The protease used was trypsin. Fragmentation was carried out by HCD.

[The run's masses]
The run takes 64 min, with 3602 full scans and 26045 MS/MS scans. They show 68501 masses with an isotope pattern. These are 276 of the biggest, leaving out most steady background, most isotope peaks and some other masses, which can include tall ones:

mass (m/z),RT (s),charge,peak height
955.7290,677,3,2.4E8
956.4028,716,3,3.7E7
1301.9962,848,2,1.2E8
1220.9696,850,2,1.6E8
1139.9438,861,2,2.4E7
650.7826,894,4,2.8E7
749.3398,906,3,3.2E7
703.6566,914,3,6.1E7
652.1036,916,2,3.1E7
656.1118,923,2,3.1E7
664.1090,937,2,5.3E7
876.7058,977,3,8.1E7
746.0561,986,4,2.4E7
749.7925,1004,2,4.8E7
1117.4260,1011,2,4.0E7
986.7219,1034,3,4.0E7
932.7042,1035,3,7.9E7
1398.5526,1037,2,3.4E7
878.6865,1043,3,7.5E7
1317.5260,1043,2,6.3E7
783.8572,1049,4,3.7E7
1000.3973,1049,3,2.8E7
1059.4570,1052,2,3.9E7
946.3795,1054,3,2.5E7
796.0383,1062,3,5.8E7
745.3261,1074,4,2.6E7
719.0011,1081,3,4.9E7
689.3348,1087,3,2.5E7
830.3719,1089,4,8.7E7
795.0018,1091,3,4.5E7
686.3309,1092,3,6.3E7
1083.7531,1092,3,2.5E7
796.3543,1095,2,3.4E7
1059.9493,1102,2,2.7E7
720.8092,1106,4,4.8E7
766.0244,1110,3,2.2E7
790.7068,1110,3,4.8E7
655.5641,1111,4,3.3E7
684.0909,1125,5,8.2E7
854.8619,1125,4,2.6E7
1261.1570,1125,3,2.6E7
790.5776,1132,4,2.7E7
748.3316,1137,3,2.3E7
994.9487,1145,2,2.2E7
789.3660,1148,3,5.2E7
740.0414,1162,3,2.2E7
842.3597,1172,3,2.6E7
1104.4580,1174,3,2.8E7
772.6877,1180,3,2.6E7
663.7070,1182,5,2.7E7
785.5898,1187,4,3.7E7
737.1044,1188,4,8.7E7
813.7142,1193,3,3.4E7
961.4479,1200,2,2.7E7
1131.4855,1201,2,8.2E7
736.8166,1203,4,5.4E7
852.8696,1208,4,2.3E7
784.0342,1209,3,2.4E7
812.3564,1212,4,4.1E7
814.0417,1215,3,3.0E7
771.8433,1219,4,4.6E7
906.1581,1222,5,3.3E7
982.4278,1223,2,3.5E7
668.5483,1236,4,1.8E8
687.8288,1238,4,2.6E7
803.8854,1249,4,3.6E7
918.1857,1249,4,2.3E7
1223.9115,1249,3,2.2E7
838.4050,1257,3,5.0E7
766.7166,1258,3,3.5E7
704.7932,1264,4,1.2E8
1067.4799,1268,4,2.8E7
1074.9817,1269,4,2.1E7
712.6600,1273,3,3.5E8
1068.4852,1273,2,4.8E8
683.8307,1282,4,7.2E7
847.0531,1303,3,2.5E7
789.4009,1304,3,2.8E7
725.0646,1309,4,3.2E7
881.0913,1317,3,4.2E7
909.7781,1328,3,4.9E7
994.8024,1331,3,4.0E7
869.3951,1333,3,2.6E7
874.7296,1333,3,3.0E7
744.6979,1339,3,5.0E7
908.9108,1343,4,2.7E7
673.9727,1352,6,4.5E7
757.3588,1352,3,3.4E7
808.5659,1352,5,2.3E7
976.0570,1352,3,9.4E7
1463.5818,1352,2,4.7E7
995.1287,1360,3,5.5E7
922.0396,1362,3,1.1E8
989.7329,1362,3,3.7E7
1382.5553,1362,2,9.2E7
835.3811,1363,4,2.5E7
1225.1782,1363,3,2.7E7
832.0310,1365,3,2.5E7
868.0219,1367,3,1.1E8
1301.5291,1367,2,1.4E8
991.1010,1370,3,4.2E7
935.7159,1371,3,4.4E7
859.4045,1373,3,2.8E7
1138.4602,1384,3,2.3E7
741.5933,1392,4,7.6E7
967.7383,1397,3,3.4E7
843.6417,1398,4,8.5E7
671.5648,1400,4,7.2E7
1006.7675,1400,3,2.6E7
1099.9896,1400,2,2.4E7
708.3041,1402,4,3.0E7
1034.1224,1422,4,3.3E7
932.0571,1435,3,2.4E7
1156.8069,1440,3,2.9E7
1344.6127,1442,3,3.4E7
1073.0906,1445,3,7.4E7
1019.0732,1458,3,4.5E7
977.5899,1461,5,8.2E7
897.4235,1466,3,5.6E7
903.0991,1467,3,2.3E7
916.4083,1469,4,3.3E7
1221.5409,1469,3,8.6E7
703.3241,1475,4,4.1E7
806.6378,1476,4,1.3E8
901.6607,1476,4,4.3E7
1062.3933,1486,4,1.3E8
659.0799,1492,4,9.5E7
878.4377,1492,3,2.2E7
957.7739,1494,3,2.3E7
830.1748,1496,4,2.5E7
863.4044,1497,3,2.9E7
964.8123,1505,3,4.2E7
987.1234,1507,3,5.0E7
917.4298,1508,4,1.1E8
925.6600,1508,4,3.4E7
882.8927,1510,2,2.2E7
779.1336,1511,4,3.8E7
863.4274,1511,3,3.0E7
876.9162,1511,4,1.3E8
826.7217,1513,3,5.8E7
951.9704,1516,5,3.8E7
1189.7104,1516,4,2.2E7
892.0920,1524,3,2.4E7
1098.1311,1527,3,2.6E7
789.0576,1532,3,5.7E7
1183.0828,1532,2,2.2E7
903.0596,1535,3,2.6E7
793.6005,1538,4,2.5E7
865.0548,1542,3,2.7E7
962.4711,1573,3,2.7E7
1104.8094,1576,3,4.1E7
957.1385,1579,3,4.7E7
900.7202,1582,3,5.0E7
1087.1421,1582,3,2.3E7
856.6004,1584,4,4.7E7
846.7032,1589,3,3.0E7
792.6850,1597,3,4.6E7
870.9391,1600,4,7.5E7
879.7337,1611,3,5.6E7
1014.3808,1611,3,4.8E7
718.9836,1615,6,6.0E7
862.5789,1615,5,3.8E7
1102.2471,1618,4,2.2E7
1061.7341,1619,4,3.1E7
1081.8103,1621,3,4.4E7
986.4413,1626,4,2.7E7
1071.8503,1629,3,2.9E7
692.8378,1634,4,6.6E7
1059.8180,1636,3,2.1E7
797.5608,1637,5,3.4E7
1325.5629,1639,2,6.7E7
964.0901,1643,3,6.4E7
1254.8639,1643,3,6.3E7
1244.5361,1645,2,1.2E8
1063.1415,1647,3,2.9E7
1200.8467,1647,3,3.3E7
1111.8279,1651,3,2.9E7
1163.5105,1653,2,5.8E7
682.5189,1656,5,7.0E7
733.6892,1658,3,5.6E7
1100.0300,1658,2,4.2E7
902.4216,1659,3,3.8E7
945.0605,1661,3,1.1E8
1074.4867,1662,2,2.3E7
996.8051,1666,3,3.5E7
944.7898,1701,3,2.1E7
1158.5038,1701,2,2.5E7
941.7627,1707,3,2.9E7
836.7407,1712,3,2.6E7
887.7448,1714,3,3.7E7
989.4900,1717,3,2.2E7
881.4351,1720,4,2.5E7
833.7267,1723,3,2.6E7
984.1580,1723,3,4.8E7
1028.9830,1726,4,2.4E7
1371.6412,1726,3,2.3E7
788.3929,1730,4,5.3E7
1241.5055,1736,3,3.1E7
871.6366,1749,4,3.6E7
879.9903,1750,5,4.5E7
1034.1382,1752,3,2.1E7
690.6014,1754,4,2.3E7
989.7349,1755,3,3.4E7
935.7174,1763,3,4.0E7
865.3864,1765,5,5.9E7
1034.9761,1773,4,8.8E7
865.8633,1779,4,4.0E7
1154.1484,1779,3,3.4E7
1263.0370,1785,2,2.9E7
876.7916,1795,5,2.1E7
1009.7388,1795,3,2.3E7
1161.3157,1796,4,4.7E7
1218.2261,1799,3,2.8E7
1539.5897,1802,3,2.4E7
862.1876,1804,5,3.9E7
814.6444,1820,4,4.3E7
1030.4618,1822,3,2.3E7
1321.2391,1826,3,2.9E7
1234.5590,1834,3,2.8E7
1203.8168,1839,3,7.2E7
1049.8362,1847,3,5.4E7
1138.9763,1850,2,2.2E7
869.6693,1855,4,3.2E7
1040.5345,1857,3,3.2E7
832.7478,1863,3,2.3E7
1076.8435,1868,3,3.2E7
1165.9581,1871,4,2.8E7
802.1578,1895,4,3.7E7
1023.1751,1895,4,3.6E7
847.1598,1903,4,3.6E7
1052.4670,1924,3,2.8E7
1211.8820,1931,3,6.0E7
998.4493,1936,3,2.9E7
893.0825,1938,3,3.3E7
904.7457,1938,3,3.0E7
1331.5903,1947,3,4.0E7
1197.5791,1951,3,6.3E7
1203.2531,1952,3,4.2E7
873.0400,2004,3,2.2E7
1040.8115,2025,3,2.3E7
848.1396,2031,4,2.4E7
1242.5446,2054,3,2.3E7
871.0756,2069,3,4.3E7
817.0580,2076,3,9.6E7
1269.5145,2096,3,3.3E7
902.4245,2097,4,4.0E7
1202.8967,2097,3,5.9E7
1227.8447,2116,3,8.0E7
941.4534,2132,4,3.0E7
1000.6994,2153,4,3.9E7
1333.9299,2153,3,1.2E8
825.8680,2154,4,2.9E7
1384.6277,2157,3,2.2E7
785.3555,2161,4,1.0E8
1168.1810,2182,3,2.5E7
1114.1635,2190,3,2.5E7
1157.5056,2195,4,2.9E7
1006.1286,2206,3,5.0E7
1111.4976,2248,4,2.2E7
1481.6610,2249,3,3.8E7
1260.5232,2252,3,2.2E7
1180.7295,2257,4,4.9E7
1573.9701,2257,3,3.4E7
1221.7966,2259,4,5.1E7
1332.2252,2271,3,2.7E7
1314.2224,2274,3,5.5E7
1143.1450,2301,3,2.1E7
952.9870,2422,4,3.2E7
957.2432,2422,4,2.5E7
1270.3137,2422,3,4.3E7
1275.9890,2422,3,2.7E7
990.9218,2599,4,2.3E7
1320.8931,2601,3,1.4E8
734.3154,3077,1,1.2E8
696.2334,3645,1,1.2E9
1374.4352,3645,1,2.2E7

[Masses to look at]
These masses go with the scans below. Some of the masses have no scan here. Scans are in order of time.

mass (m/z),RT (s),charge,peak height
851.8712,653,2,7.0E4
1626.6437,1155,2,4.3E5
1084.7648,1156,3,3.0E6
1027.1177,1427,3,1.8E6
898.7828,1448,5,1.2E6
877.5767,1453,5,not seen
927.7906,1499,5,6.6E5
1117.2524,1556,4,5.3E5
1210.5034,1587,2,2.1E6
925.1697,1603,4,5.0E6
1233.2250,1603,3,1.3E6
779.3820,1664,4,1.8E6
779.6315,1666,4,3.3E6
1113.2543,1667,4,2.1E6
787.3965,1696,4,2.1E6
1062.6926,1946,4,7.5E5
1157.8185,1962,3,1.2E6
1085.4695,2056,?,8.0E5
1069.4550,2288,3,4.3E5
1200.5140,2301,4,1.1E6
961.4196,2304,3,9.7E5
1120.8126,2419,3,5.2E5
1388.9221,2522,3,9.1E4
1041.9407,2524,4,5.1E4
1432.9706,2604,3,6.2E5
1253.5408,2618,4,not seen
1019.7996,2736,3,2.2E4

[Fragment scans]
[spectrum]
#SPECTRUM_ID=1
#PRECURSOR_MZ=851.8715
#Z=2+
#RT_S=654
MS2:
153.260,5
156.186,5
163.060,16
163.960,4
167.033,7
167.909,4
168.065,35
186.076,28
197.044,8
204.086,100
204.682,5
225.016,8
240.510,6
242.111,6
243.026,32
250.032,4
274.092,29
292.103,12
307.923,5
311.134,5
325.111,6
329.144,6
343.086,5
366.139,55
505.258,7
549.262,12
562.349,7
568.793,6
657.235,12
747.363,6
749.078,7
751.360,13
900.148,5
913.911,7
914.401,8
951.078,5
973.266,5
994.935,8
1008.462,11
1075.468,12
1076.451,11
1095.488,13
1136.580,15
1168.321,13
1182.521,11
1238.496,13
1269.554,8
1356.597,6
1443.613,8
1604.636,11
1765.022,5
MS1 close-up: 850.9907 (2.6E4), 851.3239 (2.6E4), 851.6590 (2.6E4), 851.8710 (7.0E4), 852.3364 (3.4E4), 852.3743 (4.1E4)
Likeliest peptide: ASTSSSSSSSSNQQTEK
Assignment confidence: 90%
Matched peaks: y4 at 505.258, y6 at 747.363, y9 at 1008.462, y10 at 1095.488, y11 at 1182.521, y12 at 1269.554, y13 at 1356.597, y14 at 1443.613, b3-H2O at 242.111, b4-H2O at 329.144

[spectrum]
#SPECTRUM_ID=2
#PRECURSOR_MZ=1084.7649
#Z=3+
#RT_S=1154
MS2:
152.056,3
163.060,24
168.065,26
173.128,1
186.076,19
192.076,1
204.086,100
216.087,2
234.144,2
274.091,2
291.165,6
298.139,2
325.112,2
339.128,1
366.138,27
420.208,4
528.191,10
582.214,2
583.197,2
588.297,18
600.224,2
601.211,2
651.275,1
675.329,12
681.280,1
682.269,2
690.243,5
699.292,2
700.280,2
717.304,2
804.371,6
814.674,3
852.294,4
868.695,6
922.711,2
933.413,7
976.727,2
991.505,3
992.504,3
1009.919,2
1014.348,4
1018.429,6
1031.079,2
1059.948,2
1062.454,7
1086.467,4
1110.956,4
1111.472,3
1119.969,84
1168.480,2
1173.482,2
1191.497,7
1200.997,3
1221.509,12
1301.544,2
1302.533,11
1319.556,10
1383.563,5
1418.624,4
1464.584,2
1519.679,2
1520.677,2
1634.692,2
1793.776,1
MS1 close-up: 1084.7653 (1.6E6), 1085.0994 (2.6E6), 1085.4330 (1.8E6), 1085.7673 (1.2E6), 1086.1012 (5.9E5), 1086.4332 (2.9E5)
Likeliest peptide: ENGTDTVQEEEESPAEGSK with an N-glycan of about 1216 Da, composition not settled
Assignment confidence: 90%
Matched peaks: y2 at 234.144, y3 at 291.165, y4 at 420.208, y6 at 588.297, y7 at 675.329, y8 at 804.371, y9 at 933.413, y10 at 1062.454, y11 at 1191.497, y12 at 1319.556, y13 at 1418.624, y14 at 1519.679, y15 at 1634.692, b7 at 717.304, y11-H2O at 1173.482, y12-H2O at 1301.544, y12-NH3 at 1302.533, y12-H2O 2+ at 651.275, b6-H2O at 600.224, b6-NH3 at 601.211, b7-H2O at 699.292, b7-NH3 at 700.280, HexNAc-2H2O at 168.065, HexNAc-H2O at 186.076, HexNAc at 204.086, HexHexNAc at 366.138, Hex2HexNAc at 528.191, Y2 3+ at 814.674, Y3 3+ at 868.695, Y4 3+ at 922.711, Y5 3+ at 976.727, Y0 2+ at 1018.429, Y1 2+ at 1119.969, Y2 2+ at 1221.509, Y4 2+ at 1383.563, Y5 2+ at 1464.584, PAE internal at 298.139, y14 isotope at 1520.677

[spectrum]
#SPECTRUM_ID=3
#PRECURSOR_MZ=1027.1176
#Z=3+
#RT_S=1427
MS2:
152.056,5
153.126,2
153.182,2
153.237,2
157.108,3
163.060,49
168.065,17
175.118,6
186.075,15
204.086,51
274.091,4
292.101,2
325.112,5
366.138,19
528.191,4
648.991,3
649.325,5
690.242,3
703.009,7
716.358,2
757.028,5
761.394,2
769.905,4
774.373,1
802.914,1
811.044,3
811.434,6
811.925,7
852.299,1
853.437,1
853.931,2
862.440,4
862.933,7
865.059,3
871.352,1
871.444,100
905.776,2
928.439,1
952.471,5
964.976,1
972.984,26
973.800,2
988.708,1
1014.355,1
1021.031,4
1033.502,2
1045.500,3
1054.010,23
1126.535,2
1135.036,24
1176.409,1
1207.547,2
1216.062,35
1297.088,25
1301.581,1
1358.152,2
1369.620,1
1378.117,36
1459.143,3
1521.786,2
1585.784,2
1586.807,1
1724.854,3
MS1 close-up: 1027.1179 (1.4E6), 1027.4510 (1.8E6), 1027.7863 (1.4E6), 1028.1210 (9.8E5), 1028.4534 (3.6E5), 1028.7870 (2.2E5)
Likeliest peptide: no peptide assigned

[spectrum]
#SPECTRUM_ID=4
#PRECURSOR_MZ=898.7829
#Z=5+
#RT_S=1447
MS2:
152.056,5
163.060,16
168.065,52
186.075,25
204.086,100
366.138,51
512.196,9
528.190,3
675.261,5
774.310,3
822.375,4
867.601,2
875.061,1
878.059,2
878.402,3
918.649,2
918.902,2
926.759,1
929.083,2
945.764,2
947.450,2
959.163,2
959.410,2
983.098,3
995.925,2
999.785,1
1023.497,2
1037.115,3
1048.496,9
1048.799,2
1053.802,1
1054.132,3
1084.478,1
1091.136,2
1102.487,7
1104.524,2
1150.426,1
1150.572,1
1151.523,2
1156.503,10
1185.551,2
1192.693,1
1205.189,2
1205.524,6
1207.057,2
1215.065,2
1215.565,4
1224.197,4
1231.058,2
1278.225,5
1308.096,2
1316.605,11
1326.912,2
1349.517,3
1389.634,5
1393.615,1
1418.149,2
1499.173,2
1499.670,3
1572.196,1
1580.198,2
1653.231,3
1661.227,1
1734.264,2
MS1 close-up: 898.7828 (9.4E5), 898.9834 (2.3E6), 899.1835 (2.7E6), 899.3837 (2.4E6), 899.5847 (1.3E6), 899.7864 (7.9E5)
Likeliest peptide: unidentified

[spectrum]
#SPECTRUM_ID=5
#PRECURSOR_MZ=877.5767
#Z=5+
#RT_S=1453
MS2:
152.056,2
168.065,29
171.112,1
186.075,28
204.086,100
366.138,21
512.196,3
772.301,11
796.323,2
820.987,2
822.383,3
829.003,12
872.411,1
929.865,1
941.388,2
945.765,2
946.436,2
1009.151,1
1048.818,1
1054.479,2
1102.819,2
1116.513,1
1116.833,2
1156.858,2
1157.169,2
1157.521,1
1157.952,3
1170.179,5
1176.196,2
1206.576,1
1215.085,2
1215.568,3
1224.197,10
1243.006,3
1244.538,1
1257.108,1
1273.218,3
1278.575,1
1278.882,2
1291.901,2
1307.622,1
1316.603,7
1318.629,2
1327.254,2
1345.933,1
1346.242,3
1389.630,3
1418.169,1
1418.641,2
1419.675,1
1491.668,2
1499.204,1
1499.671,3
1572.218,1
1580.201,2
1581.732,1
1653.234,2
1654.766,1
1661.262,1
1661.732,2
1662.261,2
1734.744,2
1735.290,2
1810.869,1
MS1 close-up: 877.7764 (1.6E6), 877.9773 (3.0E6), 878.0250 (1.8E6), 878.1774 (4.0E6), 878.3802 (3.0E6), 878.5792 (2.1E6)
Likeliest peptide: no peptide assigned

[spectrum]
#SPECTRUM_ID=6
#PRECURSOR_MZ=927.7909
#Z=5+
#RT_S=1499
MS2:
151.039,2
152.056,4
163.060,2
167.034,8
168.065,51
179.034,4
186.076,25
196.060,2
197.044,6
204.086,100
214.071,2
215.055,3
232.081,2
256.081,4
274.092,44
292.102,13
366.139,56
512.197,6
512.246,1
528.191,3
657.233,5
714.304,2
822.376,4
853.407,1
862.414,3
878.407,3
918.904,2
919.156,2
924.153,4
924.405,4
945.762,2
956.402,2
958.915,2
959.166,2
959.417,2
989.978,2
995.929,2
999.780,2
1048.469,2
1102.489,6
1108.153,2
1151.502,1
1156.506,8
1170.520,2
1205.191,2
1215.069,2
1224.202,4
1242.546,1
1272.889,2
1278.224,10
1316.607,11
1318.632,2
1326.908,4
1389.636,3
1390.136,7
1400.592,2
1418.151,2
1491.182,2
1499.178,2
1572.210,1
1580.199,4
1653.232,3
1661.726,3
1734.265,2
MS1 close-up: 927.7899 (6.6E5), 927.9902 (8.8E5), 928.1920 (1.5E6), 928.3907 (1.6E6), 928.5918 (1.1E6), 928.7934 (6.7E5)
Likeliest peptide: unidentified

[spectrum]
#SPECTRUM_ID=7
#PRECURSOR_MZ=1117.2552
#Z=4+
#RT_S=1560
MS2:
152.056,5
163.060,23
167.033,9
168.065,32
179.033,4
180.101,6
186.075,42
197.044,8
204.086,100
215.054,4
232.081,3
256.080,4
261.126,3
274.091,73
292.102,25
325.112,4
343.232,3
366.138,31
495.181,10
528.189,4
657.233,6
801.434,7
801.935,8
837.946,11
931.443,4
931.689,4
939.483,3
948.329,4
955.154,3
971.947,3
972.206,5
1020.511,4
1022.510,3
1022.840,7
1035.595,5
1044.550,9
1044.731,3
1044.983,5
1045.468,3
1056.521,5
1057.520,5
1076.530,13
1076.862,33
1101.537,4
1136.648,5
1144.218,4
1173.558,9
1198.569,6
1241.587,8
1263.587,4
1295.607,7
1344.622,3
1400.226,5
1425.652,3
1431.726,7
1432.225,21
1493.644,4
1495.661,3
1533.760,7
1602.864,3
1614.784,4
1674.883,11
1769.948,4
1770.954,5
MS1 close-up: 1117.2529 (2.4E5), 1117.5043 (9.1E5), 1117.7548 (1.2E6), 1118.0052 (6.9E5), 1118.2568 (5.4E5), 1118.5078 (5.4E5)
Likeliest peptide: unassigned

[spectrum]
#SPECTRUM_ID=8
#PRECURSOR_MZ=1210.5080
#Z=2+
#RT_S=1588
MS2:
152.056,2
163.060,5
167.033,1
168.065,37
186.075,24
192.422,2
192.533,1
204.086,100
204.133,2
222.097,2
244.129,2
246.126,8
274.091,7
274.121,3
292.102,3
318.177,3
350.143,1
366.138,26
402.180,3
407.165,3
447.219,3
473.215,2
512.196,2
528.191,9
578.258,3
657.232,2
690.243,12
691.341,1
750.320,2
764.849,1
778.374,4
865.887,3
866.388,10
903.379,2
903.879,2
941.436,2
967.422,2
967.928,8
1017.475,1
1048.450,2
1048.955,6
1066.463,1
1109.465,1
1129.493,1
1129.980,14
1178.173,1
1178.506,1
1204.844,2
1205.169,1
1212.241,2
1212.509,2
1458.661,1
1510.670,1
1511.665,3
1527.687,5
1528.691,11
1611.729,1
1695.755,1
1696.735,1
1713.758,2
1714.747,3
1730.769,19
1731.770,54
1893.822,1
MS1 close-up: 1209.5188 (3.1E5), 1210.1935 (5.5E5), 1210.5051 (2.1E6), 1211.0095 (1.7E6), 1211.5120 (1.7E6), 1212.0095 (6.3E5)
Likeliest peptide: C[Carbamidomethyl]IQANYSLMENGK plus an N-glycan near 892 Da; its composition is open
Assignment confidence: 90%
Matched peaks: y2 at 204.133, y3 at 318.177, y4 at 447.219, y5 at 578.258, y6 at 691.341, y7 at 778.374, y8 at 941.436, b2 at 274.121, b3 at 402.180, b4 at 473.215, b6 at 750.320, a2 at 246.126, HexNAc-2H2O at 168.065, HexNAc-H2O at 186.075, HexNAc at 204.086, HexHexNAc at 366.138, Hex2HexNAc at 528.191, Y1 2+ at 865.887, Y2 2+ at 967.422, Y3 2+ at 1048.450, Y0 at 1527.687, Y1 at 1730.769

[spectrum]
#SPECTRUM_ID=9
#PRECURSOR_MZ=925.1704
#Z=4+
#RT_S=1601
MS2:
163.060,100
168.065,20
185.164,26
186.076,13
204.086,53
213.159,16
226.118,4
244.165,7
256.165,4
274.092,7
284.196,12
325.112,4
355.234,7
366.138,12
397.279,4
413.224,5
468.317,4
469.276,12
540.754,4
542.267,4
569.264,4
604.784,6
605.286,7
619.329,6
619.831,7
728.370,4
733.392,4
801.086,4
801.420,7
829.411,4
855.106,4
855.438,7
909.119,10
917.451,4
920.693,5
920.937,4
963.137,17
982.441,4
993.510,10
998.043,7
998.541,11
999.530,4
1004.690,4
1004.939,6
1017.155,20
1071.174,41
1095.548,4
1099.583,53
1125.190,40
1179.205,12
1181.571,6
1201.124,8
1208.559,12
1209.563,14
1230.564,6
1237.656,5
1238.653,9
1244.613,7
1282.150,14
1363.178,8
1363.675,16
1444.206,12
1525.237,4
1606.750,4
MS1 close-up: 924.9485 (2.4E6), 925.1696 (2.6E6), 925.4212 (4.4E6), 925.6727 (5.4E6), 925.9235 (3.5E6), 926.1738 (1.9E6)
Likeliest peptide: LVALAVIDEKN[Glycan:HexNAc2Hex8]TSVEHTR
Assignment confidence: 90%
Matched peaks: y3 at 413.224, y4 at 542.267, y6 at 728.370, y7 at 829.411, b2 at 213.159, b3 at 284.196, b4 at 397.279, b5 at 468.317, a2 at 185.164, HexNAc-2H2O at 168.065, HexNAc-H2O at 186.076, HexNAc at 204.086, HexHexNAc at 366.138, Y1 3+ at 733.392, Y2 3+ at 801.086, Y3 3+ at 855.106, Y4 3+ at 909.119, Y5 3+ at 963.137, Y0 2+ at 998.043, Y1 2+ at 1099.583, Y2 2+ at 1201.124, Y3 2+ at 1282.150, Y4 2+ at 1363.178, Y5 2+ at 1444.206, ALA internal at 256.165, VALA internal at 355.234, Y2 3+ isotope at 801.420, Y3 3+ isotope at 855.438, Y0 2+ isotope at 998.541, Y4 2+ isotope at 1363.675

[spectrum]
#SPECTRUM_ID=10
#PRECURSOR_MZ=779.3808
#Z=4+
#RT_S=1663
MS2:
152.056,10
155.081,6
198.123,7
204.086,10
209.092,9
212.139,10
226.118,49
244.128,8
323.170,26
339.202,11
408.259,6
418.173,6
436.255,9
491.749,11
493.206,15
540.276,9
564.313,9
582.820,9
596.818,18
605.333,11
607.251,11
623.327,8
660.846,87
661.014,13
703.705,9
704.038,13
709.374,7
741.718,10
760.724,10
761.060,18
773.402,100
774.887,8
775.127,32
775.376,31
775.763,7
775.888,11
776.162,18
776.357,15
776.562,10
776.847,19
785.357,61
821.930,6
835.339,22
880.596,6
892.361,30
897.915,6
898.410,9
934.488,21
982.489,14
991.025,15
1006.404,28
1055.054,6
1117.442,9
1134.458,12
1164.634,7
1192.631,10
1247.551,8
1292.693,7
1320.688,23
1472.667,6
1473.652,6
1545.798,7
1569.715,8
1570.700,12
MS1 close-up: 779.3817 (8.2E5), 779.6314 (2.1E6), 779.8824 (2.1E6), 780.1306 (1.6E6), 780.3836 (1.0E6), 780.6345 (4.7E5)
Likeliest peptide: DKVERPEAGPLQPQPPQIQNGPMNGC[Carbamidomethyl]EK
Assignment confidence: 99%
Matched peaks: y4 at 493.206, y5 at 607.251, y7 at 835.339, y7 2+ at 418.173, y8 at 892.361, y9 at 1006.404, y10 at 1134.458, y11 at 1247.551, y13 at 1472.667, y14 at 1569.715, y14 2+ at 785.357, y16 2+ at 897.915, b2 at 244.128, b9 at 982.489, b9 2+ at 491.749, b10 2+ at 540.276, b11 at 1192.631, b11 2+ at 596.818, b12 at 1320.688, b12 2+ at 660.846, b13 2+ at 709.374, b14 at 1545.798, b14 2+ at 773.402, b15 2+ at 821.930, b17 2+ at 934.488, b17 3+ at 623.327, b18 2+ at 991.025, b18 3+ at 661.014, b19 2+ at 1055.054, b19 3+ at 703.705, b20 3+ at 741.718, b21 3+ at 760.724, y10-NH3 at 1117.442, y14-H2O 2+ at 776.357, y14-NH3 2+ at 776.847, b2-H2O at 226.118, a11 at 1164.634, a12 at 1292.693, precursor-H2O 4+ at 774.887, precursor-NH3 4+ at 775.127, GP internal at 155.081, PQP internal at 323.170, PLQ internal at 339.202, PLQP internal at 436.255, PLQPQ internal at 564.313, b19 3+ isotope at 704.038, b21 3+ isotope at 761.060, precursor-NH3 4+ isotope at 775.376, y16 2+ isotope at 898.410

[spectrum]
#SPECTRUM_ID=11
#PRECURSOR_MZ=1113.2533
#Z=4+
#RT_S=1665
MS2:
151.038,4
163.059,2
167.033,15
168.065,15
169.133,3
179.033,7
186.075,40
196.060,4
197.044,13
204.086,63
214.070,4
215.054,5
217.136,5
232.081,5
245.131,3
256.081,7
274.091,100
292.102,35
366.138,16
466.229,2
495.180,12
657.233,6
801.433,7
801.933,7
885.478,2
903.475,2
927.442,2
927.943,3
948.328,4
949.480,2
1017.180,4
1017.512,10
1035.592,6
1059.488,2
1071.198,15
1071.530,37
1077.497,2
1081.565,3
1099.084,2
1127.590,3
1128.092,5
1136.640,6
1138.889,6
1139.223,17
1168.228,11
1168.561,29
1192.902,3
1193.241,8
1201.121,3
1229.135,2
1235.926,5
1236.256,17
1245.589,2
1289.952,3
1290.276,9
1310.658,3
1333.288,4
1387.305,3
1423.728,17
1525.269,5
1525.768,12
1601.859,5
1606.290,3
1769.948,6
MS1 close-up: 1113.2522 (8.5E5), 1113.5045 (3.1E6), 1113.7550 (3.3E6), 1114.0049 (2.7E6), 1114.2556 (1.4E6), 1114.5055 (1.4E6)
Likeliest peptide: unknown

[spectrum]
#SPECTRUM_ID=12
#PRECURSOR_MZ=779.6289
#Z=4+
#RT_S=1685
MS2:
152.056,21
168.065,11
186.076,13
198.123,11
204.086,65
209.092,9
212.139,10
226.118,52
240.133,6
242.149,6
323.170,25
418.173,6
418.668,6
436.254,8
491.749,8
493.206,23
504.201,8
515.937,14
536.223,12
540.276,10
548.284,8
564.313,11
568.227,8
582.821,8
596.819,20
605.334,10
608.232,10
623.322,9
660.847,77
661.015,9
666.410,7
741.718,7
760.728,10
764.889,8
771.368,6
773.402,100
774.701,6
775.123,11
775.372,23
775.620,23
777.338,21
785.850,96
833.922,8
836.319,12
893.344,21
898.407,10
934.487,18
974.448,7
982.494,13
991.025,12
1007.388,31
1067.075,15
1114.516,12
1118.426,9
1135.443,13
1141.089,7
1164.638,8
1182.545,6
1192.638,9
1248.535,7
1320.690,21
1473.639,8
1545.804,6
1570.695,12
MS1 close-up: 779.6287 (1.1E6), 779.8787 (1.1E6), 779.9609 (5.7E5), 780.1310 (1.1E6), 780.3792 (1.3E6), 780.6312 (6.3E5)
Compared with scan 10, this peptide measures about 0.99 Da heavier. The peaks in common include that scan's b14 2+, b17 2+, b17 3+, b18 2+, b18 3+, b20 3+, b21 3+ and y4. Shifted by that mass, divided by the ion's charge: that scan's y5 to 608.232, y7 to 836.319, y7 2+ to 418.668, y8 to 893.344, y9 to 1007.388.
Likeliest peptide: DKVERPEAGPLQPQPPQIQNGPMN[Deamidated]GC[Carbamidomethyl]EK
Assignment confidence: 90%
Matched peaks: y4 at 493.206, y5 at 608.232, y7 at 836.319, y7 2+ at 418.668, y8 at 893.344, y9 at 1007.388, y9 2+ at 504.201, y10 at 1135.443, y10 2+ at 568.227, y11 at 1248.535, y13 at 1473.639, y14 at 1570.695, y14 2+ at 785.850, y16 2+ at 898.407, b9 at 982.494, b9 2+ at 491.749, b10 2+ at 540.276, b11 at 1192.638, b11 2+ at 596.819, b12 at 1320.690, b12 2+ at 660.847, b14 at 1545.804, b14 2+ at 773.402, b14 3+ at 515.937, b15 3+ at 548.284, b17 2+ at 934.487, b17 3+ at 623.322, b18 2+ at 991.025, b18 3+ at 661.015, b20 3+ at 741.718, b21 3+ at 760.728, y3-H2O at 418.173, y10-NH3 at 1118.426, y14-NH3 2+ at 777.338, b2-H2O at 226.118, b14-NH3 2+ at 764.889, a11 at 1164.638, precursor-H2O 4+ at 775.123, precursor-NH3 4+ at 775.372, LQ internal at 242.149, PQP internal at 323.170, PLQP internal at 436.254, PLQPQ internal at 564.313, precursor-NH3 4+ isotope at 775.620

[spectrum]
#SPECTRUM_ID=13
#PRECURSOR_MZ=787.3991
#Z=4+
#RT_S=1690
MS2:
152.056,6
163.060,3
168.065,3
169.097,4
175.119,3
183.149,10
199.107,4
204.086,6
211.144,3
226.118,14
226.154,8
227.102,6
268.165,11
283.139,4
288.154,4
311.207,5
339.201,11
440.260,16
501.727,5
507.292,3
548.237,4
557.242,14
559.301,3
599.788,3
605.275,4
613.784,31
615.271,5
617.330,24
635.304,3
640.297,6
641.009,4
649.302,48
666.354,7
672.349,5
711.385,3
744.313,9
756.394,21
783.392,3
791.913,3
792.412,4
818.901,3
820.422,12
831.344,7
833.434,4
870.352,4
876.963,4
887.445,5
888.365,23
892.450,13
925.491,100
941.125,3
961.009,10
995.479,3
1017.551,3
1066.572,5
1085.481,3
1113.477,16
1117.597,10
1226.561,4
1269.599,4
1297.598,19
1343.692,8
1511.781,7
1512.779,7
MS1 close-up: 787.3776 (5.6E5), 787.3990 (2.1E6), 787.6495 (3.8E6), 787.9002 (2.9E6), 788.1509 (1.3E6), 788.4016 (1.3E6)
Likeliest peptide: REEAEESGPQLAPLGAPAPEPKPEPEPPAR
Assignment confidence: 99%
Matched peaks: y1 at 175.119, y4 at 440.260, y6 at 666.354, y8 at 892.450, y10 at 1117.597, y10 2+ at 559.301, y12 at 1343.692, y12 2+ at 672.349, y14 at 1511.781, y14 2+ at 756.394, y15 2+ at 791.913, y16 2+ at 820.422, y17 2+ at 876.963, y18 2+ at 925.491, y18 3+ at 617.330, y19 2+ at 961.009, y19 3+ at 641.009, y20 2+ at 1017.551, b5 at 615.271, b6 at 744.313, b7 at 831.344, b8 at 888.365, b10 at 1113.477, b10 2+ at 557.242, b11 at 1226.561, b11 2+ at 613.784, b12 at 1297.598, b12 2+ at 649.302, y15-NH3 2+ at 783.392, b8-H2O at 870.352, b10-H2O 2+ at 548.237, b11-NH3 2+ at 605.275, b12-H2O 2+ at 640.297, a10 at 1085.481, a12 at 1269.599, AP internal at 169.097, PL-CO internal at 183.149, PE-CO internal at 199.107, PL internal at 211.144, PQ internal at 226.118, PK internal at 226.154, PE internal at 227.102, PLG internal at 268.165, GPQ internal at 283.139, PQL internal at 339.201, PQLAP internal at 507.292, y15 2+ isotope at 792.412, y14 isotope at 1512.779

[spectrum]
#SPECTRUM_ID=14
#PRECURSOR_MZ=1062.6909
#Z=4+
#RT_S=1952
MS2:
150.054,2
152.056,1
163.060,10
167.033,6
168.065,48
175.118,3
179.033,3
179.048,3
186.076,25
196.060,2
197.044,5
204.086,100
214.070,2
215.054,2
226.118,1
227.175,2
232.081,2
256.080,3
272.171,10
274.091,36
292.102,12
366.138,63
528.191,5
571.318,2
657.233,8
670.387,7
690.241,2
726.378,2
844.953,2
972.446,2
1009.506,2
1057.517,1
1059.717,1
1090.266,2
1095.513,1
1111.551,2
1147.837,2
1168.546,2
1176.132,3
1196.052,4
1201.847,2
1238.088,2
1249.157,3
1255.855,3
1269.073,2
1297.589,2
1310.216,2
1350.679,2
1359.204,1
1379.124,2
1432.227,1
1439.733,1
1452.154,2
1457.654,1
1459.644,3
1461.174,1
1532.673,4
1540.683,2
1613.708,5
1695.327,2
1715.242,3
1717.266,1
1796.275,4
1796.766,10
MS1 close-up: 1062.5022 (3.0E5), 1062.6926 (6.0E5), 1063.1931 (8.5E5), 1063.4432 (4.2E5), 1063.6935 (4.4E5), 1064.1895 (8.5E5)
Likeliest peptide: unidentified

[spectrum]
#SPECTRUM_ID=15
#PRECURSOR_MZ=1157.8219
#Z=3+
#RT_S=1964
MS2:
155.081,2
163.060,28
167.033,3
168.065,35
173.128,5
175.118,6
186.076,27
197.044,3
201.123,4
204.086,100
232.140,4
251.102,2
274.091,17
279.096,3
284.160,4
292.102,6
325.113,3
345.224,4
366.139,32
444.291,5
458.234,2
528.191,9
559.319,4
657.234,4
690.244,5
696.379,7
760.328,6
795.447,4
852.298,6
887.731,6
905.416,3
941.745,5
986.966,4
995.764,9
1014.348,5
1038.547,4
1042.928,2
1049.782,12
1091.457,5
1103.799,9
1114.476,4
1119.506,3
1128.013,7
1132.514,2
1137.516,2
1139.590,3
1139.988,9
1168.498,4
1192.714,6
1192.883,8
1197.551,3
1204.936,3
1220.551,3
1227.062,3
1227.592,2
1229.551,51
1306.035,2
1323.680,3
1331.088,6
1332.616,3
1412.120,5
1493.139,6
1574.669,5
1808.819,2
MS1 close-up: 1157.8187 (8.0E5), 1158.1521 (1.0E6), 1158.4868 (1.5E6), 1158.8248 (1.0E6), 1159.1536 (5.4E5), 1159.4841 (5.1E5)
Likeliest peptide: VTTYC[Carbamidomethyl]NETM[Oxidation]TGWVHDVLGR with an N-glycan of about 1216 Da, composition not settled
Assignment confidence: 90%
Matched peaks: y1 at 175.118, y2 at 232.140, y3 at 345.224, y4 at 444.291, y5 at 559.319, y6 at 696.379, y7 at 795.447, y9 at 1038.547, y10 at 1139.590, b2 at 201.123, y12-CH4SO at 1323.680, b3-H2O at 284.160, a2 at 173.128, HexNAc-2H2O at 168.065, HexNAc-H2O at 186.076, HexNAc at 204.086, HexHexNAc at 366.139, Hex2HexNAc at 528.191, Y2 3+ at 887.731, Y3 3+ at 941.745, Y4 3+ at 995.764, Y5 3+ at 1049.782, Y0 2+ at 1128.013, Y1 2+ at 1229.551, Y2 2+ at 1331.088, Y3 2+ at 1412.120, Y4 2+ at 1493.139

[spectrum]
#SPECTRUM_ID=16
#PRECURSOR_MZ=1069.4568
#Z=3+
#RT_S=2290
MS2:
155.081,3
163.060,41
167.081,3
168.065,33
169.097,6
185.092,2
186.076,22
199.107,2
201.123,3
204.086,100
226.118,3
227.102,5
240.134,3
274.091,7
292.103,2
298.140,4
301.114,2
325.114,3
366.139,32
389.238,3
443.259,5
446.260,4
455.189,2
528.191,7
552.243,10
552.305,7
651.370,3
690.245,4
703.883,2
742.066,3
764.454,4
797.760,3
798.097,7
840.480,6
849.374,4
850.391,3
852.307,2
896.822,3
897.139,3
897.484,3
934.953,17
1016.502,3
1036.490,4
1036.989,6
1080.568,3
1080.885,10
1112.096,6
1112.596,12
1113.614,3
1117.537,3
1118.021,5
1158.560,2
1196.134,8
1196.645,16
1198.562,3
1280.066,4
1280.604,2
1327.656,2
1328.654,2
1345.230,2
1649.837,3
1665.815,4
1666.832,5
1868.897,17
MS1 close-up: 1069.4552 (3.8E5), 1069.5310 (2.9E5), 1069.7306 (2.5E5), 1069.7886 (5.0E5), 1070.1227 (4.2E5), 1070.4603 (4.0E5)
Likeliest peptide: DNATEEEILVYLEK, glycosylated (about 1541 Da of glycan, composition uncertain)
Assignment confidence: 90%
Matched peaks: y3 at 389.238, y4 at 552.305, y5 at 651.370, y6 at 764.454, b3 at 301.114, HexNAc-2H2O at 168.065, HexNAc-H2O at 186.076, HexNAc at 204.086, HexHexNAc at 366.139, Hex2HexNAc at 528.191, Y1 2+ at 934.953, Y2 2+ at 1036.490, Y0 at 1665.815, Y1 at 1868.897, Y2 2+ isotope at 1036.989

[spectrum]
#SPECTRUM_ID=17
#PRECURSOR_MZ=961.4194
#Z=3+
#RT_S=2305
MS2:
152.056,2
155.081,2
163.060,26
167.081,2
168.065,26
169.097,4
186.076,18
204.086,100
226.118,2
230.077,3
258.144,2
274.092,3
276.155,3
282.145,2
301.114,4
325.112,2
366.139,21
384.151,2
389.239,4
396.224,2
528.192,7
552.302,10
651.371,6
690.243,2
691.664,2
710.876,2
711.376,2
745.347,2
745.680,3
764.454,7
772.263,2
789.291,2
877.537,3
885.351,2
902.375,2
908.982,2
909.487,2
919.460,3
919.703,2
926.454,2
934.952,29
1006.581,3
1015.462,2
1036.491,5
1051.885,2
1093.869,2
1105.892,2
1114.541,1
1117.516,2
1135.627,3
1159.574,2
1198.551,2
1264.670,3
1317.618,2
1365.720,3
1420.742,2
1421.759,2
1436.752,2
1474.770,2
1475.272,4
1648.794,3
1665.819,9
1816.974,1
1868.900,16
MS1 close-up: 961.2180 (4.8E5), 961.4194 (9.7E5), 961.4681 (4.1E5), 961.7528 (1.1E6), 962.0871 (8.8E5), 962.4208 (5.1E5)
Likeliest peptide: DN[Glycan:HexNAc2Hex5]ATEEEILVYLEK
Assignment confidence: 90%
Matched peaks: y2 at 276.155, y3 at 389.239, y4 at 552.302, y5 at 651.371, y6 at 764.454, y7 at 877.537, y8 at 1006.581, y9 at 1135.627, y10 at 1264.670, y11 at 1365.720, y12 at 1436.752, b2 at 230.077, b3 at 301.114, b7 at 789.291, b8 at 902.375, b9 at 1015.462, y2-H2O at 258.144, b4-H2O at 384.151, b7-NH3 at 772.263, b8-NH3 at 885.351, HexNAc-2H2O at 168.065, HexNAc-H2O at 186.076, HexNAc at 204.086, HexHexNAc at 366.139, Hex2HexNAc at 528.192, Y3 3+ at 745.347, Y1 2+ at 934.952, Y2 2+ at 1036.491, Y3 2+ at 1117.516, Y4 2+ at 1198.551, Y0 at 1665.819, Y1 at 1868.900, Y3 3+ isotope at 745.680

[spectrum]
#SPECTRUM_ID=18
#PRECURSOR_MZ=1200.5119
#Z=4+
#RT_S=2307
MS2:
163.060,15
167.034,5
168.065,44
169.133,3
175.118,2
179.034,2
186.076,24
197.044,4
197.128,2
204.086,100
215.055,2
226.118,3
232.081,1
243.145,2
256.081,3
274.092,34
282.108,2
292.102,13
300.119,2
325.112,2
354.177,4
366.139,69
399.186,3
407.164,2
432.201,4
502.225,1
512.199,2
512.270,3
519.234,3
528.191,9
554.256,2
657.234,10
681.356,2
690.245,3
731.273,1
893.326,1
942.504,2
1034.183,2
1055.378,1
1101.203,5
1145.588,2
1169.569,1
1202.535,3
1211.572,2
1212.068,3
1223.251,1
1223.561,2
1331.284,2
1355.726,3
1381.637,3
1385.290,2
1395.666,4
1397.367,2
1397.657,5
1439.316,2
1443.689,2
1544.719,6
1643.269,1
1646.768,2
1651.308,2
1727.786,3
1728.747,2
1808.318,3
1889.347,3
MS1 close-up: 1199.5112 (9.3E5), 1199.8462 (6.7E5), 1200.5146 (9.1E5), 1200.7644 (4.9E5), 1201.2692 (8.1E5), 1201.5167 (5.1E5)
Likeliest peptide: not identified

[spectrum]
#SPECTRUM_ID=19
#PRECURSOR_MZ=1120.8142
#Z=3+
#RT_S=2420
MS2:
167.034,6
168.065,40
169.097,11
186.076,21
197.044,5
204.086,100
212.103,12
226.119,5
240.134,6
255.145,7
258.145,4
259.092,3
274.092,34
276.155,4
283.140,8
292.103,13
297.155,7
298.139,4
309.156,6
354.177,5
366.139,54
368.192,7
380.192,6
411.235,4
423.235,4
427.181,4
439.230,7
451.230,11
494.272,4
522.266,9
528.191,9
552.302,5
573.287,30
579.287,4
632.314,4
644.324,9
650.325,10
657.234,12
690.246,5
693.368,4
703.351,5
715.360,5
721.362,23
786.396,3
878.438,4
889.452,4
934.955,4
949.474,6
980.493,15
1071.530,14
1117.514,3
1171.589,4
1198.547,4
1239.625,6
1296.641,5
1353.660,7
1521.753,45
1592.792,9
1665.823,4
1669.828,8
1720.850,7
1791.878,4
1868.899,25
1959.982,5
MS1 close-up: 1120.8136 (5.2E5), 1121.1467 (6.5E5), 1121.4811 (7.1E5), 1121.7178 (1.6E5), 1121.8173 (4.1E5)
Likeliest peptide: no peptide assigned

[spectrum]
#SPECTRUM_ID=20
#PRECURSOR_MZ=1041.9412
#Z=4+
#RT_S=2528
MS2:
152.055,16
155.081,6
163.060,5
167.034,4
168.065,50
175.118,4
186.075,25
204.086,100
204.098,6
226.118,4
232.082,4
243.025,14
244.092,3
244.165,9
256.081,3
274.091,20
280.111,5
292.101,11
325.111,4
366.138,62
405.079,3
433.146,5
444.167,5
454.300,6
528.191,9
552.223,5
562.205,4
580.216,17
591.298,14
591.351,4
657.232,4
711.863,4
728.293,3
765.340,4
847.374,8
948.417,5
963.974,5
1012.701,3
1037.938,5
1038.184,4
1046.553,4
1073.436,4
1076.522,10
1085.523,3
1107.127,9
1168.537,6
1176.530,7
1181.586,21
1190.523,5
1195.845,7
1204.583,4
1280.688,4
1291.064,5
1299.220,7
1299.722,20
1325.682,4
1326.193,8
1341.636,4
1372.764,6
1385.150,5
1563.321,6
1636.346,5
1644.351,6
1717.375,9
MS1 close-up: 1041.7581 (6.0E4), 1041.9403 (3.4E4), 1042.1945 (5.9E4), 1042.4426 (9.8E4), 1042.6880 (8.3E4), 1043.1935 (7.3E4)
Likeliest peptide: TNC[Carbamidomethyl]GFPGITSDQC[Carbamidomethyl]FDNGC[Carbamidomethyl]C[Carbamidomethyl]FDSSVTGVPWC[Carbamidomethyl]FHPLPK
Assignment confidence: 90%
Matched peaks: y2 at 244.165, y4 at 454.300, y5 at 591.351, y9 at 1181.586, y9 2+ at 591.298, y19 3+ at 765.340, y31 3+ at 1195.845, b4 at 433.146, b5 at 580.216, b8 at 847.374, b9 at 948.417, b5-H2O at 562.205, a5 at 552.223

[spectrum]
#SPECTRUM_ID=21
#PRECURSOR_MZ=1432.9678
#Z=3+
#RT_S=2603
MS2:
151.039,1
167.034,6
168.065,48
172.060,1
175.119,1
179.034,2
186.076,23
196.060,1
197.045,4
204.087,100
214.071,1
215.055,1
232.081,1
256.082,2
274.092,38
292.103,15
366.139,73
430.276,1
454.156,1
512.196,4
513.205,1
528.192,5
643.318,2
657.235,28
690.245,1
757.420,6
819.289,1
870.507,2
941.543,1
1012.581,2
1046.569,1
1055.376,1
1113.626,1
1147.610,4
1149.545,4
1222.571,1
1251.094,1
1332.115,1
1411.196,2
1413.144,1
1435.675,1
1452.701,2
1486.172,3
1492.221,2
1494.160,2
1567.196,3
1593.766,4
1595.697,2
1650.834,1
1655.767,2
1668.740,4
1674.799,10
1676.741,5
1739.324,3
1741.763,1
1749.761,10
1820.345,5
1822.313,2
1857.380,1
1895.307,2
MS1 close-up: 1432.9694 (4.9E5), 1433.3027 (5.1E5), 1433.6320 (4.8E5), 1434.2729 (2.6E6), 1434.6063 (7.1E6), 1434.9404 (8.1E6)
Likeliest peptide: GFGVAIVGNYTAALPTEAALR with an N-glycan of about 2206 Da, composition not settled
Assignment confidence: 90%
Matched peaks: y1 at 175.119, y4 at 430.276, y7 at 757.420, y8 at 870.507, y9 at 941.543, y10 at 1012.581, y11 at 1113.626, HexNAc-2H2O at 168.065, HexNAc-H2O at 186.076, HexNAc at 204.087, NeuAc-H2O at 274.092, NeuAc at 292.103, HexHexNAc at 366.139, HexHexNAcFuc at 512.196, Hex2HexNAc at 528.192, HexHexNAcNeuAc at 657.235, Y1 2+ at 1147.610, Y4 2+ at 1411.196, Y5 2+ at 1492.221

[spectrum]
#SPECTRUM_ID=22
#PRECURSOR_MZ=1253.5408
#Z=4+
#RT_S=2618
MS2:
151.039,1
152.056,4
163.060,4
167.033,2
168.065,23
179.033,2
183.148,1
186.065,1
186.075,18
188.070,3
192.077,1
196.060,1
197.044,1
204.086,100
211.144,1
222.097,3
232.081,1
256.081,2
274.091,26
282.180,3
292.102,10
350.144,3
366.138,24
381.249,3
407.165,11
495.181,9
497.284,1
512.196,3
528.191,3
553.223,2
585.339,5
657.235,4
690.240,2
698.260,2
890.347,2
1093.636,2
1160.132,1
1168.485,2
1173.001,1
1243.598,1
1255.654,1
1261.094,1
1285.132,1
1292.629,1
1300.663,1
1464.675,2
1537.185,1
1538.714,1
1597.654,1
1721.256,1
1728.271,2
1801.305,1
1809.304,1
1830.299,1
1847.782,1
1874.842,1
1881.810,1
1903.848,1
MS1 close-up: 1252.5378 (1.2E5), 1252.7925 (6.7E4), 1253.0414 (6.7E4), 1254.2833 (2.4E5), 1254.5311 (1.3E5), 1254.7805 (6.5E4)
Likeliest peptide: no confident match

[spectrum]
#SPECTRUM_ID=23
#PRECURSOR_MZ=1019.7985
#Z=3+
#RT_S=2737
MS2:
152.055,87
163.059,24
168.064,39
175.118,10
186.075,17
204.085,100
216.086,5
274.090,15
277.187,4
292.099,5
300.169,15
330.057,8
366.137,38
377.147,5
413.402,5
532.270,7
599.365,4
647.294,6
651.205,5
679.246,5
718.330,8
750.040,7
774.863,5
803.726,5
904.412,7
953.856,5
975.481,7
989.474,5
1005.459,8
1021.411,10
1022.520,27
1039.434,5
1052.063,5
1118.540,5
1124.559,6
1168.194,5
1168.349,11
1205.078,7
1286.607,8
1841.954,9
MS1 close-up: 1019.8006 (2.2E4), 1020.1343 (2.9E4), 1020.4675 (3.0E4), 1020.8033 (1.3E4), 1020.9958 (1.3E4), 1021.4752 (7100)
Likeliest peptide: LWLPVNLTWADLEDR plus an N-glycan near 1216 Da; its composition is open
Assignment confidence: 90%
Matched peaks: y1 at 175.118, y4 at 532.270, y5 at 647.294, y6 at 718.330, y7 at 904.412, y8 at 1005.459, y9 at 1118.540, b2 at 300.169, HexNAc-2H2O at 168.064, HexNAc-H2O at 186.075, HexNAc at 204.085, HexHexNAc at 366.137, Y3 3+ at 803.726, Y1 2+ at 1022.520, Y3 2+ at 1205.078

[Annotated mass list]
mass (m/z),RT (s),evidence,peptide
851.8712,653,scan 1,ASTSSSSSSSSNQQTEK
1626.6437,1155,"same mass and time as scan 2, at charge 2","ENGTDTVQEEEESPAEGSK, glycosylated (about 1216 Da of glycan, composition uncertain)"
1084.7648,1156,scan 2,ENGTDTVQEEEESPAEGSK carrying about 1216 Da of N-glycan of unsettled composition
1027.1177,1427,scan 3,no label
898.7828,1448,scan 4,no label
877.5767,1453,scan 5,no label
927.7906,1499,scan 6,no label
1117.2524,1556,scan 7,no label
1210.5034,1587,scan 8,"C[Carbamidomethyl]IQANYSLMENGK with an N-glycan of about 892 Da, composition not settled"
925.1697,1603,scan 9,LVALAVIDEKN[Glycan:HexNAc2Hex8]TSVEHTR
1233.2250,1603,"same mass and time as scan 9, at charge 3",LVALAVIDEKN[Glycan:HexNAc2Hex8]TSVEHTR
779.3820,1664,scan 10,DKVERPEAGPLQPQPPQIQNGPMNGC[Carbamidomethyl]EK
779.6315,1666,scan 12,DKVERPEAGPLQPQPPQIQNGPMN[Deamidated]GC[Carbamidomethyl]EK
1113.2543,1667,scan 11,no label
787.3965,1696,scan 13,REEAEESGPQLAPLGAPAPEPKPEPEPPAR
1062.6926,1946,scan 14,no label
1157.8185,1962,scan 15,VTTYC[Carbamidomethyl]NETM[Oxidation]TGWVHDVLGR carrying about 1216 Da of N-glycan of unsettled composition
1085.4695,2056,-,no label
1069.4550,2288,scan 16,DNATEEEILVYLEK plus an N-glycan near 1541 Da; its composition is open
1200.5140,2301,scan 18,no label
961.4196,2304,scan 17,DN[Glycan:HexNAc2Hex5]ATEEEILVYLEK
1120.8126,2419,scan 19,no label
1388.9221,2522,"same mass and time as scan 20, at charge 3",TNC[Carbamidomethyl]GFPGITSDQC[Carbamidomethyl]FDNGC[Carbamidomethyl]C[Carbamidomethyl]FDSSVTGVPWC[Carbamidomethyl]FHPLPK
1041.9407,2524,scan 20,TNC[Carbamidomethyl]GFPGITSDQC[Carbamidomethyl]FDNGC[Carbamidomethyl]C[Carbamidomethyl]FDSSVTGVPWC[Carbamidomethyl]FHPLPK
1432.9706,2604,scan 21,GFGVAIVGNYTAALPTEAALR plus an N-glycan near 2206 Da; its composition is open
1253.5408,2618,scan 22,no label
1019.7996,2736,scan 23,LWLPVNLTWADLEDR plus an N-glycan near 1216 Da; its composition is open